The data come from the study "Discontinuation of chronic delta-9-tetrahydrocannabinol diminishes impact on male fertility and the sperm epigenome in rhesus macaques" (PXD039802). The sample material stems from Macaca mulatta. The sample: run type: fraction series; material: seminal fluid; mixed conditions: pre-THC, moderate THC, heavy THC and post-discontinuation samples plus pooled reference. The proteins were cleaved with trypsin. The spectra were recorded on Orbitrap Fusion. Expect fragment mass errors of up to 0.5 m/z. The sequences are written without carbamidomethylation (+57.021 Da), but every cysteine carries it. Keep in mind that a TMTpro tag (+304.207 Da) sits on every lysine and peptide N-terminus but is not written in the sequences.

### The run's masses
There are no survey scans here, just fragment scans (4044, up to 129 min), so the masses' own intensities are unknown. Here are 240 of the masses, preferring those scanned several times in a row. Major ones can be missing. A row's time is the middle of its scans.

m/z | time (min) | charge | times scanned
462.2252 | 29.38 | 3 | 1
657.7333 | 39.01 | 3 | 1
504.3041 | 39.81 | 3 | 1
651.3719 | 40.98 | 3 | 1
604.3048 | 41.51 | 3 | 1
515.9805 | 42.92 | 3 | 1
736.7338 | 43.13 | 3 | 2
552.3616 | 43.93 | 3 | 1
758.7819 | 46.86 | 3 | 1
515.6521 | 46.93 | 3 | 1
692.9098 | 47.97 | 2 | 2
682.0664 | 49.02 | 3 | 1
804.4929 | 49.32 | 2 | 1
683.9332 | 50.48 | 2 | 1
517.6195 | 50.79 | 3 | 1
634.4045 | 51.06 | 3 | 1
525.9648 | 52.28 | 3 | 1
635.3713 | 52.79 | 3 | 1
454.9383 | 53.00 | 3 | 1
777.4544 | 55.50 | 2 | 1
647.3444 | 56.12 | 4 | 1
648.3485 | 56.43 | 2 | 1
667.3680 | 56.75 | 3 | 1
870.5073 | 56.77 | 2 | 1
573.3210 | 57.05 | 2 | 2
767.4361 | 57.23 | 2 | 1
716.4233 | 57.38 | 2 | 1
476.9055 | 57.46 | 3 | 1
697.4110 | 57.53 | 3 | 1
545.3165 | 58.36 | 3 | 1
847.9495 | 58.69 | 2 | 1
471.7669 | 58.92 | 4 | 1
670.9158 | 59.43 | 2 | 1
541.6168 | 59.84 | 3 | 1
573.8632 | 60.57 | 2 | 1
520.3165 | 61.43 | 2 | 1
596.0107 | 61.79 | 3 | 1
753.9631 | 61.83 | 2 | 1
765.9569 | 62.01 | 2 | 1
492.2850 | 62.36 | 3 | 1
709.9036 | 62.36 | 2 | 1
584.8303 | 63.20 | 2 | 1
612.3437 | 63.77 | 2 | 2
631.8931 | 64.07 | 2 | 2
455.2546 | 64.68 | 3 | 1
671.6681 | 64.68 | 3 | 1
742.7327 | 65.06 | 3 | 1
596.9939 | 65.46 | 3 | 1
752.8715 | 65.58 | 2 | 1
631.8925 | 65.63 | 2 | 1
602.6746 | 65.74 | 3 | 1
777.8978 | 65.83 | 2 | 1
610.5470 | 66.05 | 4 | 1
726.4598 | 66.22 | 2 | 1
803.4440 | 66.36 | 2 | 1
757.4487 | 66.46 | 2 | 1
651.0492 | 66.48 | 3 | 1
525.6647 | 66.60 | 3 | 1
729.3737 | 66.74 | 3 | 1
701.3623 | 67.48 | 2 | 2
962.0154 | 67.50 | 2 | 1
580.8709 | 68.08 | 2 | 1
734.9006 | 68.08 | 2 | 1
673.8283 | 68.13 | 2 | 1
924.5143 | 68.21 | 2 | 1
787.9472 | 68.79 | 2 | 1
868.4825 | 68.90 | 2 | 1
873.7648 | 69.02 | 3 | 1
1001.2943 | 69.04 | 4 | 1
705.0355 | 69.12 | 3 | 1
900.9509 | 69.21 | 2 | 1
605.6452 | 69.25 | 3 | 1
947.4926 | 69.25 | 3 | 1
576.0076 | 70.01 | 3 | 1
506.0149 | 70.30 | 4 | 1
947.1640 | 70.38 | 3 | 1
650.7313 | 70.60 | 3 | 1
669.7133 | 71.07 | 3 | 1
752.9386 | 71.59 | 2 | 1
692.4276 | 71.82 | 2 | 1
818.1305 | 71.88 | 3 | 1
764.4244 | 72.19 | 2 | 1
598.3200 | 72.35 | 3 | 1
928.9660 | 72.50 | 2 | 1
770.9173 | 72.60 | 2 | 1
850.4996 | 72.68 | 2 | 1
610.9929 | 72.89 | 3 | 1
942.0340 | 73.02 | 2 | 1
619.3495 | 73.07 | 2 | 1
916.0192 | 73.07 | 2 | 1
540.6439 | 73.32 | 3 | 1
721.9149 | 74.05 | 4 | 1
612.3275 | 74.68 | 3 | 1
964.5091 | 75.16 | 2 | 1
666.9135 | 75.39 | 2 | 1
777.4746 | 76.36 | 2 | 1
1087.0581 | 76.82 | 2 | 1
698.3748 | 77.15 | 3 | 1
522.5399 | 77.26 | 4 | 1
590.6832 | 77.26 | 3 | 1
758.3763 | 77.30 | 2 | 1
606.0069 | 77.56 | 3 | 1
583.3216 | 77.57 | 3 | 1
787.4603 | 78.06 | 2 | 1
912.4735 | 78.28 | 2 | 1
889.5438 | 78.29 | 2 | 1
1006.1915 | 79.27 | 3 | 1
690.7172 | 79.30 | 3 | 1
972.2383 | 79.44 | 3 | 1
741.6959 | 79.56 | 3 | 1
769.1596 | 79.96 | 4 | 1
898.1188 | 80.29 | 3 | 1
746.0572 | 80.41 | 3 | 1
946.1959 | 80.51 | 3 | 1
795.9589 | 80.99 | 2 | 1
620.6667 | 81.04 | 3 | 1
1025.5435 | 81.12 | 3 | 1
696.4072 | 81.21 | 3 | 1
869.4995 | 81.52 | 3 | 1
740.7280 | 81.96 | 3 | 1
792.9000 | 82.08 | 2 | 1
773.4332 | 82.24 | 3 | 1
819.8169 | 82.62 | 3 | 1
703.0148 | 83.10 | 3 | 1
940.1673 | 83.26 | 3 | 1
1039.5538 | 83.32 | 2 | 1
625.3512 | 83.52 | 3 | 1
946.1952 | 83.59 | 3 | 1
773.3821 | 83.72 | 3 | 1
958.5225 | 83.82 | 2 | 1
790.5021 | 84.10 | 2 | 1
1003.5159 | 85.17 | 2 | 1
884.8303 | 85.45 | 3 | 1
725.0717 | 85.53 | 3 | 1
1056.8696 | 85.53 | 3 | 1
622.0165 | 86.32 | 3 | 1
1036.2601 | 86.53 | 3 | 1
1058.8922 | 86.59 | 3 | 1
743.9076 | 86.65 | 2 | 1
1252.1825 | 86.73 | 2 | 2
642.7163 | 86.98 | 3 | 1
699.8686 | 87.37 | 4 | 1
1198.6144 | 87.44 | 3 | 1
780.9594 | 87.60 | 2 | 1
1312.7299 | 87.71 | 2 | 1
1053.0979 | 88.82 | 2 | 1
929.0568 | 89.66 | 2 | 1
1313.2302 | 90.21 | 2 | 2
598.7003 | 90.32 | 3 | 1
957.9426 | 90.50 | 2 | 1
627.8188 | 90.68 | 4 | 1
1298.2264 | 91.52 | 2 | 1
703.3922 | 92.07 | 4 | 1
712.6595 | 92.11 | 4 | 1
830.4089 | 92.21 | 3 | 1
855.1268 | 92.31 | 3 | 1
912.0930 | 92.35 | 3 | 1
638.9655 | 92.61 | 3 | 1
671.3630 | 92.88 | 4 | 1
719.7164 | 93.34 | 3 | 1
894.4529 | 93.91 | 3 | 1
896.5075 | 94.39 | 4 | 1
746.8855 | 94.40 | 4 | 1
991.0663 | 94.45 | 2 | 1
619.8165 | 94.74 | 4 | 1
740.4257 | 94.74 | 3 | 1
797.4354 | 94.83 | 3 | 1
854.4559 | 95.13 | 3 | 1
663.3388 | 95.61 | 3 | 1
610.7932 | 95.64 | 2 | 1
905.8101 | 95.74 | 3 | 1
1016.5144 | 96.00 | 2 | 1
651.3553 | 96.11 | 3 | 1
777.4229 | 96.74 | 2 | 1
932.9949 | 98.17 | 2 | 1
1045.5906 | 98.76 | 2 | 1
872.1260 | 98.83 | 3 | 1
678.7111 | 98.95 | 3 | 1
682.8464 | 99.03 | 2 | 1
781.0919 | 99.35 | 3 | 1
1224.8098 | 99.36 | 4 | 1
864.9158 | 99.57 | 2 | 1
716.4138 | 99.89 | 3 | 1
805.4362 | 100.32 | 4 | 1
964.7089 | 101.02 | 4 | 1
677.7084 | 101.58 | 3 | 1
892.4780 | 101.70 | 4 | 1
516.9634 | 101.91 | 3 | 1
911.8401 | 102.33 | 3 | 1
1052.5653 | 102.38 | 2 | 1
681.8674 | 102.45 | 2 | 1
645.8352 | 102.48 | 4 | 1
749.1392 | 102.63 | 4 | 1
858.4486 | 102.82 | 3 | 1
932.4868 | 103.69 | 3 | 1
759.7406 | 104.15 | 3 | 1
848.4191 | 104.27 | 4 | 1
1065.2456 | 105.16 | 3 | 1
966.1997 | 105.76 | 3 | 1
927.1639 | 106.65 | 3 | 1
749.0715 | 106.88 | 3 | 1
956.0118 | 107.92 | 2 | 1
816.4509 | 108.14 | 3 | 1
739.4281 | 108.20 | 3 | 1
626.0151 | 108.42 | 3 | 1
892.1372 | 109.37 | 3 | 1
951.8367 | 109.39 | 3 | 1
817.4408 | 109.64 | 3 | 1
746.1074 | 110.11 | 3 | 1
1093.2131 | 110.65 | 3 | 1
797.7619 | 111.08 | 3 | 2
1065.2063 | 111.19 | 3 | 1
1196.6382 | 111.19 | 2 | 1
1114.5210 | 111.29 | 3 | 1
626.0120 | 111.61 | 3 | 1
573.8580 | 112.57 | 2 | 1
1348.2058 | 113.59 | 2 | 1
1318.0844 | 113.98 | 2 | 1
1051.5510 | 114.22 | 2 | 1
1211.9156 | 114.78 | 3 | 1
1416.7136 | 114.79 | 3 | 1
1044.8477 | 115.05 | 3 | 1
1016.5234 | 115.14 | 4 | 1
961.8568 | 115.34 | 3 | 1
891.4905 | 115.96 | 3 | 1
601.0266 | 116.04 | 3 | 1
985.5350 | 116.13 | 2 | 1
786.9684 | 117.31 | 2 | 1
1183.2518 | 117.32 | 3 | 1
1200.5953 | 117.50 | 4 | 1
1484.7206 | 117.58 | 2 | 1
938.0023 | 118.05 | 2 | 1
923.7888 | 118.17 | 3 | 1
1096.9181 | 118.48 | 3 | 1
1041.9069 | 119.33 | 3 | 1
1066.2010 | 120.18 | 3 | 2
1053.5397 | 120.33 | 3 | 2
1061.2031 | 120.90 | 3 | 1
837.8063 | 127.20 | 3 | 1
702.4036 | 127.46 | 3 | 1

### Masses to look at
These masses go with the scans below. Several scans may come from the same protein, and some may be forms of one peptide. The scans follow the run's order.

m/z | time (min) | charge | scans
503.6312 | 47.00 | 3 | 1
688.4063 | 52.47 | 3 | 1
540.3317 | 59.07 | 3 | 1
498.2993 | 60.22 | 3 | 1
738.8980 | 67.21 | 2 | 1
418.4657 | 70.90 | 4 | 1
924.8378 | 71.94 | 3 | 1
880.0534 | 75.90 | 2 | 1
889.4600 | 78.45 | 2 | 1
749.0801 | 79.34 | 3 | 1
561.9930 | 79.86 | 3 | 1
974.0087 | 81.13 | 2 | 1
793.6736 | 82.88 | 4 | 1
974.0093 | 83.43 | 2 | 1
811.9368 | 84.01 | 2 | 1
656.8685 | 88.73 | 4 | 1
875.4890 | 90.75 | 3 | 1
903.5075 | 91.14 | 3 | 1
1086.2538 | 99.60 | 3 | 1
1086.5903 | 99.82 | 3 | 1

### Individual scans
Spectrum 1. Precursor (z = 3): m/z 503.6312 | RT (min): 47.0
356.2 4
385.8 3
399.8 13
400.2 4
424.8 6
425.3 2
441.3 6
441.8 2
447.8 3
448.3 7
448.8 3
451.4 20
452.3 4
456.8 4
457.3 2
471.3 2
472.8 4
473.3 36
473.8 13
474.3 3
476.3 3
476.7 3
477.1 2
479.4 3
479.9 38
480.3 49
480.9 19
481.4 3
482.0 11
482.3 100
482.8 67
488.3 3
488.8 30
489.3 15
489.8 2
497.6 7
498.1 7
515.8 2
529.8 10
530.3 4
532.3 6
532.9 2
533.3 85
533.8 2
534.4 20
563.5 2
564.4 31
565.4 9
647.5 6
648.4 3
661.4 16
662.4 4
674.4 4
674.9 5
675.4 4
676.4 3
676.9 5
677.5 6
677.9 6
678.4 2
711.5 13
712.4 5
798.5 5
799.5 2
Best match: LDQHM[+15.9949]LK (99%)
Peak annotations: 533.3 = b2 | 473.3 = b5++ | 564.4 = y2 | 488.8 = y5++ | 451.4 = y1 | 661.4 = b3 | 399.8 = b4++ | 711.5 = y3 | 529.8 = b6++ | 565.4 = y2 iso1 | 424.8 = y4++ | 798.5 = b4 | 712.4 = y3 iso1 | 662.4 = b3 iso1 | 452.3 = y1 iso1 | 799.5 = b4 iso1

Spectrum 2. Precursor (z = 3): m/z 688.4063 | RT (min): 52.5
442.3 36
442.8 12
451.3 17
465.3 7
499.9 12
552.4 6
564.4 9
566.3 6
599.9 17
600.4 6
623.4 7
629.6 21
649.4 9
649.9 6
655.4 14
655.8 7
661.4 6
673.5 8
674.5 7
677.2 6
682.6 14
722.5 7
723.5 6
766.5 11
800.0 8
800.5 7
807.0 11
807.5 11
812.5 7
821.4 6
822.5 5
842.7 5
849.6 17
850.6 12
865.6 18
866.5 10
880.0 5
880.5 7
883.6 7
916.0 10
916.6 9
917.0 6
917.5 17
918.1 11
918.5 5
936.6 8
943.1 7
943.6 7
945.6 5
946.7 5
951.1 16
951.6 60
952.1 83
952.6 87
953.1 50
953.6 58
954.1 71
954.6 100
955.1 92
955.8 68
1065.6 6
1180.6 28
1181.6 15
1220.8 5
Best match: CTSIVAEDKK (99%)
Peak annotations: 442.3 = y2++ | 1180.6 = b8 | 865.6 = b5 | 451.3 = y1 | 599.9 = y5++ | 1181.6 = b8 iso1 | 682.6 = parent-H2O+++ | 499.9 = y3++ | 807.0 = b9++ | 766.5 = b4 | 866.5 = b5 iso1 | 649.4 = y6++ | 564.4 = y4++ | 800.0 = y9++ | 936.6 = b6 | 465.3 = b1 | 883.6 = y2 | 1065.6 = b7 | 566.3 = b2

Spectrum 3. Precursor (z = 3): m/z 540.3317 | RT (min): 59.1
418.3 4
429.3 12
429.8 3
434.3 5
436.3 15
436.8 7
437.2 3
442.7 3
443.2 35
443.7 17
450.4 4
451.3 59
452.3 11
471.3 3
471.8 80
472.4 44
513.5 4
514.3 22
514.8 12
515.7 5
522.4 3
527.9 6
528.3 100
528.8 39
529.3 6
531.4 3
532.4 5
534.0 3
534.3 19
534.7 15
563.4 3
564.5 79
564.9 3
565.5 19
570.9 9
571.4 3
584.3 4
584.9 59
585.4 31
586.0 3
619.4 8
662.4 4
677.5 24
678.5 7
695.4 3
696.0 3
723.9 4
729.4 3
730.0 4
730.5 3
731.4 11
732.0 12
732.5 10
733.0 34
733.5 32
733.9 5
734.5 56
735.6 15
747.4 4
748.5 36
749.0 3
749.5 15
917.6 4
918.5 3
Best match: NLSEHGLLK (99%)
Peak annotations: 528.3 = b7++ | 471.8 = b6++ | 564.5 = y2 | 451.3 = y1 | 584.9 = b8++ | 734.5 = y4 | 748.5 = b4 | 443.2 = b5++ | 677.5 = y3 | 514.3 = b2-H2O | 534.3 = parent-H2O+++ | 735.6 = y4 iso1 | 436.3 = y5++ | 452.3 = y1 iso1 | 731.4 = b4-NH3 | 619.4 = b3 | 678.5 = y3 iso1 | 532.4 = b2

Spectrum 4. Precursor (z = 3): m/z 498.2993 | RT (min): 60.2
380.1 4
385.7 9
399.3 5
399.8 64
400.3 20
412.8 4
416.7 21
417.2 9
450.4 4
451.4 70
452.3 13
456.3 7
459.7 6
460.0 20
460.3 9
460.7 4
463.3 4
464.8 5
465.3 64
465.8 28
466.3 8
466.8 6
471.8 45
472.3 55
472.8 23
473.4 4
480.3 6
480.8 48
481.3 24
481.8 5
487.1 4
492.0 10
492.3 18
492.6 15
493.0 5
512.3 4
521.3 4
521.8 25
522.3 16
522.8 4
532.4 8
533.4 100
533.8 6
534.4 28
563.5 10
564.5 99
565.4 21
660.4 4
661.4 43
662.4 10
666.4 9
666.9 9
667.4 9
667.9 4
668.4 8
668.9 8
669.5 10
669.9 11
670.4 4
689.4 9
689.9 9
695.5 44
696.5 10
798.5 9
Compared with scan 1, this peptide measures about 16.00 Da lighter. The peaks in common include scan 1's b2, b3, b4, b4++, y1 and y2. Shifted by that mass, divided by the ion's charge: that scan's b5++ to 465.3, b6++ to 521.8, y3 to 695.5, y4++ to 416.7, y5++ to 480.8.
Best match: LDQHMLK (99%)
Peak annotations: 533.4 = b2 | 564.5 = y2 | 451.4 = y1 | 465.3 = b5++ | 399.8 = b4++ | 480.8 = y5++ | 695.5 = y3 | 661.4 = b3 | 521.8 = b6++ | 565.4 = y2 iso1 | 416.7 = y4++ | 492.6 = parent-H2O+++ | 452.3 = y1 iso1 | 696.5 = y3 iso1 | 662.4 = b3 iso1 | 798.5 = b4

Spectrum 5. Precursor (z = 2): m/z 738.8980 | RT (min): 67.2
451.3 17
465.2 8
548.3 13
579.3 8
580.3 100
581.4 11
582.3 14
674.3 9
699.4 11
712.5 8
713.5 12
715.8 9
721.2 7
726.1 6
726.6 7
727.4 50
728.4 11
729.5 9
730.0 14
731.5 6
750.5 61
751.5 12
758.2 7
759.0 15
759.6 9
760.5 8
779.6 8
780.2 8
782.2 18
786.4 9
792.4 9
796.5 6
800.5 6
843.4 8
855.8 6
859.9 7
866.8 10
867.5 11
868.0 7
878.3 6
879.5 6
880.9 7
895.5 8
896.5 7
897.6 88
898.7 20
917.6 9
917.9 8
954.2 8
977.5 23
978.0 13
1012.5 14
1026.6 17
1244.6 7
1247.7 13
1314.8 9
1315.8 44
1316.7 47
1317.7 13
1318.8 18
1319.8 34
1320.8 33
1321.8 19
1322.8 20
Best match: CDFPAMK (98%)
Peak annotations: 580.3 = b2 | 897.6 = y5 | 750.5 = y4 | 727.4 = b3 | 898.7 = y5 iso1 | 451.3 = y1 | 1026.6 = b6 | 1012.5 = y6 | 582.3 = y2 | 730.0 = parent-H2O++ | 751.5 = y4 iso1 | 581.4 = b2 iso1 | 867.5 = a5 | 699.4 = a3 | 728.4 = b3 iso1 | 895.5 = b5 | 465.2 = b1 | 879.5 = y5-H2O

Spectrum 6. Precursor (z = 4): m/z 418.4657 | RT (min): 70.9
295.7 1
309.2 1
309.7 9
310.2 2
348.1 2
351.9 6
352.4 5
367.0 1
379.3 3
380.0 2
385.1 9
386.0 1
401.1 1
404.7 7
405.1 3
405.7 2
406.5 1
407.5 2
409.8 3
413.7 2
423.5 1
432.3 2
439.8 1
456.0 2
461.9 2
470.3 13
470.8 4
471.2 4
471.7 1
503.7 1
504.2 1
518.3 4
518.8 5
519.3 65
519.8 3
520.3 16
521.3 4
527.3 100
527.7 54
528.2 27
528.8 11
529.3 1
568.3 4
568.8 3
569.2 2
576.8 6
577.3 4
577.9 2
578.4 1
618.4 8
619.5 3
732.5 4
Best match: DVVNMLMHHDR (85%)
Peak annotations: 527.3 = y8++ | 519.3 = b2 | 470.3 = y7++ | 309.7 = b3++ | 385.1 = y9+++ | 618.4 = b3 | 404.7 = y6++ | 576.8 = y9++ | 732.5 = b4 | 619.5 = b3 iso1

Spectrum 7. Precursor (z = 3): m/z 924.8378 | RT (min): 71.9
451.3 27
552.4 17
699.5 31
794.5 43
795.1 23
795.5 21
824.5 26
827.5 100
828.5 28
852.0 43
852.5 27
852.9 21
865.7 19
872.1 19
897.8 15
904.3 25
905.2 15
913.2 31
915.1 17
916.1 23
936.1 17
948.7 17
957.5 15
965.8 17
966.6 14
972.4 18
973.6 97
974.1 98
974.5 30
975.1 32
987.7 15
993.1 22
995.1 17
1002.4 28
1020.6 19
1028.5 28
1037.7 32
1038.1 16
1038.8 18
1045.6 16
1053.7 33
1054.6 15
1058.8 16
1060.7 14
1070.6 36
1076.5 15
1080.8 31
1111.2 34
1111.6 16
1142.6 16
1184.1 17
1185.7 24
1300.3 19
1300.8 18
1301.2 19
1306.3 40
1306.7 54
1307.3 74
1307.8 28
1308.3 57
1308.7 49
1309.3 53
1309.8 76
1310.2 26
Best match: TFTAVSEKDDQDGAFTK (99%)
Peak annotations: 827.5 = y5 | 973.6 = b12++ | 852.0 = b10++ | 794.5 = b9++ | 1070.6 = y7 | 1037.7 = b14++ | 699.5 = y3 | 828.5 = y5 iso1 | 1002.4 = b13++ | 451.3 = y1 | 824.5 = b5 | 1185.7 = y8 | 916.1 = b11++ | 993.1 = b13-H2O++ | 1300.8 = y9 | 552.4 = y2 | 1184.1 = y16++

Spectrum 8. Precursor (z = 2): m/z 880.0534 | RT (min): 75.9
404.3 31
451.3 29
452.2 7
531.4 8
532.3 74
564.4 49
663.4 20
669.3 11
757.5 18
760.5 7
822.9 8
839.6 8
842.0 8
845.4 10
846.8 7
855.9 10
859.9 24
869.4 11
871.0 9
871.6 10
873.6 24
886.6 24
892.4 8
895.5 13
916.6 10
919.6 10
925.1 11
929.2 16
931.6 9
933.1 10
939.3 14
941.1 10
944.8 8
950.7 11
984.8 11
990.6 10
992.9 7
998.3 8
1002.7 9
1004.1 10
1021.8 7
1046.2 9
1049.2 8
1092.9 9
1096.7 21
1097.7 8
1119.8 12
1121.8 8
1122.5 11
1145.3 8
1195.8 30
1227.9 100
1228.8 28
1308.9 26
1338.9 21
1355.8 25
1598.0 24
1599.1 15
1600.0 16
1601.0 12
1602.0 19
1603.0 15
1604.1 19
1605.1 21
Best match: VQPQEPLVLK (99%)
Peak annotations: 1227.9 = y8 | 532.3 = b2 | 564.4 = y2 | 404.3 = b1 | 1195.8 = b8 | 451.3 = y1 | 1228.8 = y8 iso1 | 1308.9 = b9 | 1355.8 = y9 | 873.6 = y5 | 886.6 = b5 | 1096.7 = b7 | 663.4 = y3 | 757.5 = b4 | 869.4 = b5-NH3 | 1002.7 = y6 | 871.0 = parent-H2O++ | 1097.7 = b7 iso1 | 452.2 = y1 iso1

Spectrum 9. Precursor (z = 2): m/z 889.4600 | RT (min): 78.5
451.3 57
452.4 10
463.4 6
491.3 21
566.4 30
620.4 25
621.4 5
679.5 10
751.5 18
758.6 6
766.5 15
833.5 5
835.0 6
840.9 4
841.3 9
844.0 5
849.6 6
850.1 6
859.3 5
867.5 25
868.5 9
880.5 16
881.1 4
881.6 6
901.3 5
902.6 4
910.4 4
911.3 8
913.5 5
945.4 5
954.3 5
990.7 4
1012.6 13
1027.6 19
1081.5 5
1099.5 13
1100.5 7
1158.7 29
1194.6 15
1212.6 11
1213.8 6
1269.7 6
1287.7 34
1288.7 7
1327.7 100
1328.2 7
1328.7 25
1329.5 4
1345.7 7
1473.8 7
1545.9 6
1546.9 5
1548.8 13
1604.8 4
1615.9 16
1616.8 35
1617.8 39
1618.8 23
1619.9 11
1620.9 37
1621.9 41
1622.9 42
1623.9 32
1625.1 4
Best match: WEMCTSIDK (99%)
Peak annotations: 1327.7 = b8 | 451.3 = y1 | 1287.7 = y8 | 566.4 = y2 | 1158.7 = y7 | 620.4 = b2 | 867.5 = y5 | 491.3 = b1 | 1027.6 = y6 | 751.5 = b3 | 880.5 = parent-H2O++ | 1194.6 = b7-H2O | 766.5 = y4 | 1012.6 = b5 | 1099.5 = b6 | 1212.6 = b7 | 679.5 = y3 | 452.4 = y1 iso1 | 868.5 = y5 iso1 | 911.3 = b4 | 1100.5 = b6 iso1 | 1288.7 = y8 iso1 | 1213.8 = b7 iso1 | 463.4 = a1 | 1269.7 = y8-H2O | 849.6 = y5-H2O | 1081.5 = b6-H2O | 621.4 = b2 iso1

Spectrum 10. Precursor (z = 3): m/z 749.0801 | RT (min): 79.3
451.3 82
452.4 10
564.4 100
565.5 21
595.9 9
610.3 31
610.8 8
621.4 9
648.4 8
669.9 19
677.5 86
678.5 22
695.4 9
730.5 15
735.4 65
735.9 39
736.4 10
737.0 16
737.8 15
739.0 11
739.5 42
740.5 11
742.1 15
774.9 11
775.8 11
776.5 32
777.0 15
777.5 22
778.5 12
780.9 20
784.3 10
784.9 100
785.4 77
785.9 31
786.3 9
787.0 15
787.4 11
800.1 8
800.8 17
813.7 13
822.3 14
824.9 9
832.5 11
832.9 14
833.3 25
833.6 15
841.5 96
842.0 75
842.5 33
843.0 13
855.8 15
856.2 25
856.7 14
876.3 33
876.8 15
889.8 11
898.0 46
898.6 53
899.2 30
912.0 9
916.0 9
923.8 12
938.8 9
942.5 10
Best match: TSESLCQNNMVILK (90%)
Peak annotations: 564.4 = y2 | 784.9 = b11++ | 841.5 = b12++ | 677.5 = y3 | 451.3 = y1 | 735.4 = b10++ | 898.0 = b13++ | 776.5 = y4 | 678.5 = y3 iso1 | 565.5 = y2 iso1 | 669.9 = b9++ | 822.3 = b5 | 452.4 = y1 iso1

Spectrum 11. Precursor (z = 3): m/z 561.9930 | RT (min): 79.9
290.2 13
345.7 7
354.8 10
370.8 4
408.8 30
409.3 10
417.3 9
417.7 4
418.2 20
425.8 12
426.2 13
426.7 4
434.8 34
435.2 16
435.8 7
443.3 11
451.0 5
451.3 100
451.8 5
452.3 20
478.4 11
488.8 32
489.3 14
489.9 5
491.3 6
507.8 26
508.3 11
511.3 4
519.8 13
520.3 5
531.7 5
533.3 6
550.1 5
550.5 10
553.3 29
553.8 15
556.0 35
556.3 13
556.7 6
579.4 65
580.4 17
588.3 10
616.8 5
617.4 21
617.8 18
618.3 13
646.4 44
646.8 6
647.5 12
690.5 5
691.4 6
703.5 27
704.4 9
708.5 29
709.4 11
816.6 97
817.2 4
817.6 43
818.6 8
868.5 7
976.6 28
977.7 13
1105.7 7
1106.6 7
Best match: DLLGLCEQK (99%)
Peak annotations: 451.3 = y1 | 816.6 = b5 | 579.4 = y2 | 646.4 = b3 | 556.0 = parent-H2O+++ | 434.8 = y4++ | 488.8 = b6++ | 408.8 = b5++ | 708.5 = y3 | 553.3 = b7++ | 976.6 = b6 | 703.5 = b4 | 617.4 = b8++ | 580.4 = y2 iso1 | 977.7 = b6 iso1 | 519.8 = y6++ | 290.2 = y2++ | 425.8 = y4-H2O++ | 709.4 = y3 iso1 | 354.8 = y3++ | 704.4 = b4 iso1 | 1105.7 = b7 | 868.5 = y4 | 533.3 = b2 | 491.3 = y5++ | 691.4 = y3-NH3 | 690.5 = y3-H2O

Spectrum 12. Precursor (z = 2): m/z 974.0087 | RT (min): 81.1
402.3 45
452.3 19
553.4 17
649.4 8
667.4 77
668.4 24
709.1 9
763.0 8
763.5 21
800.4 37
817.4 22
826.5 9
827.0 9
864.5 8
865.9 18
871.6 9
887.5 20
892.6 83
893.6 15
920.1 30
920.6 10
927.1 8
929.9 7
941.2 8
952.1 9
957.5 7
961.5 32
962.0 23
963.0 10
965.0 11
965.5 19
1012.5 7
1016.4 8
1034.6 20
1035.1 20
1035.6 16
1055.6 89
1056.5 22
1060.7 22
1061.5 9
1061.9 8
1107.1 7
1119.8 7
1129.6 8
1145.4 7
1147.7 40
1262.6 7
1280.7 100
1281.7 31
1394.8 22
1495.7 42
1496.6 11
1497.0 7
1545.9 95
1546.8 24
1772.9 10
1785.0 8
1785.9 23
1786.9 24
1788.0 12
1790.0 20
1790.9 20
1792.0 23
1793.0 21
Best match: FTNPQPASPWDNLR (99%)
Peak annotations: 1280.7 = y11 | 1545.9 = b11 | 1055.6 = y9 | 892.6 = b5 | 667.4 = b3 | 402.3 = y3 | 1495.7 = y13 | 1147.7 = b8 | 800.4 = y6 | 1281.7 = y11 iso1 | 1546.8 = b11 iso1 | 668.4 = b3 iso1 | 1056.5 = y9 iso1 | 1394.8 = y12 | 1060.7 = b7 | 887.5 = y7 | 452.3 = b1 | 553.4 = b2 | 893.6 = b5 iso1 | 965.0 = parent-H2O++ | 1496.6 = y13 iso1 | 1772.9 = b13 | 649.4 = b3-H2O | 1129.6 = b8-H2O | 864.5 = a5 | 1262.6 = y11-H2O | 1119.8 = a8

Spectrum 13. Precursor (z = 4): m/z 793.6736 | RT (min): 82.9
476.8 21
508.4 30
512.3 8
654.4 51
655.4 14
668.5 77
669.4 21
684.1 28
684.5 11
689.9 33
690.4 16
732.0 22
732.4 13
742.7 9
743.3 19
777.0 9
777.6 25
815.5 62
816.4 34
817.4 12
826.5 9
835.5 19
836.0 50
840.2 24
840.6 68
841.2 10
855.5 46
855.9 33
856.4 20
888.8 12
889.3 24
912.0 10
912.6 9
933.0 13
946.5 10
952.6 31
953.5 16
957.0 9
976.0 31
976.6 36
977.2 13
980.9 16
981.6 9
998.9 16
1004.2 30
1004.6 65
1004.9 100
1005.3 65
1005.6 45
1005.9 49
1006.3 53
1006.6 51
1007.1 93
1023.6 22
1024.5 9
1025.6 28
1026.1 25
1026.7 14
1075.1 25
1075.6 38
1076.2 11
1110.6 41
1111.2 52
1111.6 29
Best match: AYDYEKSEDLQVVAHFCGK (99%)
Peak annotations: 668.5 = y3 | 815.5 = y4 | 654.4 = b3 | 855.5 = b9++ | 1110.6 = b14++ | 816.4 = y4 iso1 | 689.9 = b6++ | 976.0 = b11++ | 952.6 = y5 | 508.4 = y2 | 1025.6 = b12++ | 1075.1 = b13++ | 1023.6 = y6 | 732.0 = y10++ | 476.8 = y5++ | 669.4 = y3 iso1 | 953.5 = y5 iso1 | 655.4 = b3 iso1 | 946.5 = b5 | 912.0 = b10++ | 1024.5 = y6 iso1 | 512.3 = y6++

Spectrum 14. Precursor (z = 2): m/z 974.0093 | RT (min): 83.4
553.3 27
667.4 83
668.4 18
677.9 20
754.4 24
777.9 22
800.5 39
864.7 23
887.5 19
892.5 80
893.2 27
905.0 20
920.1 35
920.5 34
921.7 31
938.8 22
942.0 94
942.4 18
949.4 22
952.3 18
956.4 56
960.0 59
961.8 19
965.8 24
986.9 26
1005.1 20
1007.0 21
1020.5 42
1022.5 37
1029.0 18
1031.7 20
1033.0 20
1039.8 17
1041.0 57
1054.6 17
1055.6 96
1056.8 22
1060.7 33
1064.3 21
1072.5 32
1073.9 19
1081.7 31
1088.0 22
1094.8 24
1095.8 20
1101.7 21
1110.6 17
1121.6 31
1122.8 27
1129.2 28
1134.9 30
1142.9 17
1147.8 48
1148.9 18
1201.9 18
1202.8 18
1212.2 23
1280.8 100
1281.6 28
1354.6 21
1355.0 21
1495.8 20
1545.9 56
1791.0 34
The same precursor as scan 12, but 2 min later. The peaks in common include that scan's b7, b8, b11, y6, y7, y9, y11 and y13.
Best match: FTNPQPASPWDNLR (99%)
Peak annotations: 1280.8 = y11 | 1055.6 = y9 | 667.4 = b3 | 892.5 = b5 | 1545.9 = b11 | 1147.8 = b8 | 800.5 = y6 | 1060.7 = b7 | 553.3 = b2 | 1056.8 = y9 iso1 | 1495.8 = y13 | 887.5 = y7 | 1148.9 = b8 iso1 | 668.4 = b3 iso1

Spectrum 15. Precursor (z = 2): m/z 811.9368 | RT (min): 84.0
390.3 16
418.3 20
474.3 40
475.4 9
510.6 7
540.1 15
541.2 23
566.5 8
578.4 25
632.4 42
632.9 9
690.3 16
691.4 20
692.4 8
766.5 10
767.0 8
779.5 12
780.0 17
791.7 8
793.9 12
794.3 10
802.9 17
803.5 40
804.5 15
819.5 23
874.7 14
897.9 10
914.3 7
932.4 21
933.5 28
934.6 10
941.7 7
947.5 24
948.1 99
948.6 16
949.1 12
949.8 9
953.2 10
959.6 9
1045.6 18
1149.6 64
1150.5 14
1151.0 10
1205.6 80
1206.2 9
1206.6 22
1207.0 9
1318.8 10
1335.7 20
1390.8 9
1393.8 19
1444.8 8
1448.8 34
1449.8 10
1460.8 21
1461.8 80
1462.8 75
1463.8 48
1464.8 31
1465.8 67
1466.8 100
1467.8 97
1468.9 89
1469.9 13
Best match: LCLQNSEWLR (99%)
Peak annotations: 1205.6 = y9 | 1149.6 = b7 | 474.3 = y3 | 1448.8 = b9 | 933.5 = b5 | 578.4 = b2 | 819.5 = b4 | 932.4 = y7 | 418.3 = b1 | 691.4 = b3 | 1335.7 = b8 | 1045.6 = y8 | 802.9 = parent-H2O++ | 390.3 = a1 | 690.3 = y5 | 1150.5 = b7 iso1 | 1449.8 = b9 iso1 | 934.6 = b5 iso1 | 475.4 = y3 iso1 | 791.7 = a4 | 692.4 = b3 iso1

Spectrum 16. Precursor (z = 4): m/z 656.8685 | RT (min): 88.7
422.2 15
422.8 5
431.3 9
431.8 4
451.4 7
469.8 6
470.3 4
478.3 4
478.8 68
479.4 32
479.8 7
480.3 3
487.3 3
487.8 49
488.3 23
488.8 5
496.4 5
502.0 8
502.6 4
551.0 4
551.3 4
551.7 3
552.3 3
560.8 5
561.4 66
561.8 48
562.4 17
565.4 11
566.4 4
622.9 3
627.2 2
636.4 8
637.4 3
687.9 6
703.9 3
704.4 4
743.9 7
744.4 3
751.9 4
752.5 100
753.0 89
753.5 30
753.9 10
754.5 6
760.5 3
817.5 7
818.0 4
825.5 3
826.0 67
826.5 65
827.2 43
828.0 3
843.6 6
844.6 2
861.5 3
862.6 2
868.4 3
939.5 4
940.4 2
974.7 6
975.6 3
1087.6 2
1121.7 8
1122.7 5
Best match: ATPSVTLFPPSSEELQANK (50%) or ASPTVTLFPPSSEELQANK (40%)
Different peptides fit this precursor.
Peak annotations, taking the likeliest candidate: 752.5 = y11++ | 826.0 = y12++ | 565.4 = y2 | 431.3 = b6++ | 636.4 = y3 | 1121.7 = b8 | 451.4 = y1 | 843.6 = b6-H2O | 974.7 = b7 | 1122.7 = b8 iso1 | 566.4 = y2 iso1 | 703.9 = y10++ | 760.5 = b5 | 861.5 = b6 | 975.6 = b7 iso1 | 637.4 = y3 iso1 | 862.6 = b6 iso1 | 844.6 = b6-H2O iso1

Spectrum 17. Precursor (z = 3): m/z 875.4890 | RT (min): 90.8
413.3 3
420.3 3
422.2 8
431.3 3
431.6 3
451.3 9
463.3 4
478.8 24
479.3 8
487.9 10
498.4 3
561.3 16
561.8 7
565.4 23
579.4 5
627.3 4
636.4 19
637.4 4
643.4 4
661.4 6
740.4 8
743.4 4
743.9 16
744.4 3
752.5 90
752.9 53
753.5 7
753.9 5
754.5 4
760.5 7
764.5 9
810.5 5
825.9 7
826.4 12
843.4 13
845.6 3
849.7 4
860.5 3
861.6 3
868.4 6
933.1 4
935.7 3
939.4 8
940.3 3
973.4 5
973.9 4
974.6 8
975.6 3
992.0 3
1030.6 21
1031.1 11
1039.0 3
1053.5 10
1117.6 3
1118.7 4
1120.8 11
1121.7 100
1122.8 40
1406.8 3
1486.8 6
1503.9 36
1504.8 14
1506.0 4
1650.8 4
Best match: ASPTVTLFPPSSEELQANK (90%) or ATPSVTLFPPSSEELQANK (5%)
Different peptides fit this precursor.
Peak annotations, taking the likeliest candidate: 1121.7 = b8 | 752.5 = y11++ | 1122.8 = b8 iso1 | 1503.9 = y11 | 565.4 = y2 | 1030.6 = b17++ | 636.4 = y3 | 743.9 = y11-NH3++ or y11-H2O++ | 561.3 = b8++ | 1504.8 = y11 iso1 | 843.4 = b6-H2O | 826.4 = y12++ | 487.9 = b7++ | 764.5 = y4 | 451.3 = y1 | 974.6 = b7 | 760.5 = b5 | 1486.8 = y11-NH3 | 661.4 = b4 | 1118.7 = y7-NH3 | 933.1 = y14++ | 1650.8 = y12 | 643.4 = b4-H2O | 637.4 = y3 iso1 | 463.3 = b2 | 861.6 = b6 | 975.6 = b7 iso1 | 1117.6 = y7-H2O | 860.5 = y5-NH3 | 1406.8 = y10

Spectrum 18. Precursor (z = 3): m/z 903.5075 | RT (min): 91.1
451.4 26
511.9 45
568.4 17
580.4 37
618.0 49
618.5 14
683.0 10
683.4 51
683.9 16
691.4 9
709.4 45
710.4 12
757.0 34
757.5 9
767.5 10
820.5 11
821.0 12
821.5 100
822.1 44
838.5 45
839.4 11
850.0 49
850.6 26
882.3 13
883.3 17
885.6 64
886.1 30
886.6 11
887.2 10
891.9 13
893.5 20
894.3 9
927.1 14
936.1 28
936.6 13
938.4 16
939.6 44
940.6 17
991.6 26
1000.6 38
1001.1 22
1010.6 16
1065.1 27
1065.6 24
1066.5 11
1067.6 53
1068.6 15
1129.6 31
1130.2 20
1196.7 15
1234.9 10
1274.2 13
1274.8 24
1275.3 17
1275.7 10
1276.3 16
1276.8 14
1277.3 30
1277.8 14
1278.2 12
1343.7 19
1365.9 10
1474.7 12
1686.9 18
Best match: LKGDIVMFEGATEEEK (99%)
Peak annotations: 821.5 = b9++ | 885.6 = b11++ | 1067.6 = y7 | 683.4 = b7++ | 850.0 = b10++ | 618.0 = b6++ | 511.9 = b4++ | 838.5 = y4 | 709.4 = y3 | 939.6 = y5 | 1000.6 = b13++ | 580.4 = y2 | 757.0 = b8++ | 1129.6 = b15++ | 936.1 = b12++ | 1065.1 = b14++ | 451.4 = y1 | 991.6 = b13-H2O++ | 850.6 = b2 | 1343.7 = y9 | 1686.9 = y12 | 940.6 = y5 iso1 | 568.4 = b5++ | 1010.6 = y6 | 1196.7 = y8 | 1068.6 = y7 iso1 | 927.1 = b12-H2O++ | 1474.7 = y10 | 710.4 = y3 iso1 | 820.5 = y4-H2O | 839.4 = y4 iso1 | 1234.9 = b6 | 1365.9 = b7 | 691.4 = y3-H2O

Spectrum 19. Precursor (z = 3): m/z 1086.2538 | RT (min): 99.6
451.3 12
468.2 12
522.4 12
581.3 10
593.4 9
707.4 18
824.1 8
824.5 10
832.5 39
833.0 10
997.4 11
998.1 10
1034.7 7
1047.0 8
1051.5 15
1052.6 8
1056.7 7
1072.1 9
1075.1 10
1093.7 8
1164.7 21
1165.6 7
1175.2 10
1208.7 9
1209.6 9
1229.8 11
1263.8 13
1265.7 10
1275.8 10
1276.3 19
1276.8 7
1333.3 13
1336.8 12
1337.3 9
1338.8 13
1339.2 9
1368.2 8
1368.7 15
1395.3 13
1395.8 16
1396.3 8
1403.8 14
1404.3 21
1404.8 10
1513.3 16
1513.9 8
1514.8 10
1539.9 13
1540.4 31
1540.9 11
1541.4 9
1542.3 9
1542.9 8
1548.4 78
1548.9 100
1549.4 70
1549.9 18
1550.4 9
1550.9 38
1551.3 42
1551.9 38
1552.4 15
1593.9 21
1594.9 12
Best match: YINENLIVNTDELGRDCLINAAK (99%)
Peak annotations: 832.5 = y12++ | 1164.7 = b7 | 1593.9 = b11 | 707.4 = y4 | 1051.5 = b6 | 1403.8 = b22++ or y10-H2O | 1338.8 = y21++ | 1263.8 = b8 | 522.4 = y2 | 1594.9 = b11 iso1 | 468.2 = b1 | 451.3 = y1 | 997.4 = y15++ | 1275.8 = b19++ | 581.3 = b2 | 824.5 = b4 | 593.4 = y3 | 1208.7 = y8 | 1209.6 = y8 iso1 | 1052.6 = b6 iso1 | 1093.7 = y7 | 1047.0 = y16++ | 1368.2 = b21++ | 1034.7 = b6-NH3 | 1165.6 = b7 iso1

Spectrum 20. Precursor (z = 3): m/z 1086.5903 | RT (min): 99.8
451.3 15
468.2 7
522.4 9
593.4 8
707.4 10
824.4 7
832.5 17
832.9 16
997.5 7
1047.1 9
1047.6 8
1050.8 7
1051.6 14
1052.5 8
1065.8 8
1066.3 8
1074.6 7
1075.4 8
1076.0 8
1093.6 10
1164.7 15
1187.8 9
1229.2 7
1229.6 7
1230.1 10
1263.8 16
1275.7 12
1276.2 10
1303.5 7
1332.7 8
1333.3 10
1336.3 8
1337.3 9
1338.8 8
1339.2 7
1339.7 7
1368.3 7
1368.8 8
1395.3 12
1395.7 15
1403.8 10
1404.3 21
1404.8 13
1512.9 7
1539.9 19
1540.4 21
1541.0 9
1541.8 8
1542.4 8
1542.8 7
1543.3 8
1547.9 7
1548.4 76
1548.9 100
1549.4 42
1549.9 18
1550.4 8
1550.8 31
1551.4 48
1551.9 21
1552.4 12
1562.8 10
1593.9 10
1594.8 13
Best match: YINENLIVNTDELGRDCLINAAK at M+1 (90%)
Peak annotations: 832.5 = y12++ | 1263.8 = b8 | 1164.7 = b7 | 451.3 = y1 | 1051.6 = b6 | 1404.8 = y10-NH3 | 1275.7 = b19++ | 1593.9 = b11 | 707.4 = y4 | 1403.8 = b22++ or y10-H2O | 1093.6 = y7 | 522.4 = y2 | 1047.1 = y16++ | 1332.7 = b20++ | 1338.8 = y21++ | 593.4 = y3 | 1052.5 = b6 iso1 | 1368.3 = b21++ | 468.2 = b1 | 824.4 = b4 | 997.5 = y15++

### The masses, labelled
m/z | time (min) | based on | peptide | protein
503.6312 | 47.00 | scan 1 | LDQHM[+15.9949]LK | CES5A
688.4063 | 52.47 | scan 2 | CTSIVAEDKK | ASAH1
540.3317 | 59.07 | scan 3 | NLSEHGLLK | PGA
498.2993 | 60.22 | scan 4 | LDQHMLK | CES5A
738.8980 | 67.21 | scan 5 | CDFPAMK | GLO1
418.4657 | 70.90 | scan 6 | DVVNMLMHHDR | PYGB
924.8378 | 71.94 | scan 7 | TFTAVSEKDDQDGAFTK | BLMH
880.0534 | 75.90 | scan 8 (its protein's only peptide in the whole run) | VQPQEPLVLK | SPINT1 (rests on one peptide)
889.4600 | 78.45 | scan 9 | WEMCTSIDK | FUCA1
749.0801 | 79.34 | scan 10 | TSESLCQNNMVILK | XPO1
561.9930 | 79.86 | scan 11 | DLLGLCEQK | XPO1
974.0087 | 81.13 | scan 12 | FTNPQPASPWDNLR | CES5A
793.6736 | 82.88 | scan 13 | AYDYEKSEDLQVVAHFCGK | CES5A
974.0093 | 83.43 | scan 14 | FTNPQPASPWDNLR | CES5A
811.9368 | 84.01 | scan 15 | LCLQNSEWLR | CES5A
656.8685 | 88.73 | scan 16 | ATPSVTLFPPSSEELQANK (uncertain) | -
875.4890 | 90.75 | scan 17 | ASPTVTLFPPSSEELQANK | a variant or close relative of Ig-like domain-containing protein (F7GMK4)
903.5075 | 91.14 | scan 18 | LKGDIVMFEGATEEEK | CES5A
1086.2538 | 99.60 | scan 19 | YINENLIVNTDELGRDCLINAAK | TCP1
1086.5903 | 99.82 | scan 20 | YINENLIVNTDELGRDCLINAAK at M+1 | TCP1

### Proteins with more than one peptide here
- Scans 1, 4, 12, 13, 14, 15 and 18: 5 peptides of Carboxylic ester hydrolase (CES5A, F7AIM4). These scans cover residues 101-114, 122-138, 290-308 and 495-510 of its 604 residues.
- Scans 10 and 11: 2 peptides of Exportin-1 (XPO1, F6ZZ03). These scans cover residues 159-172 and 523-531 of its 1071 residues.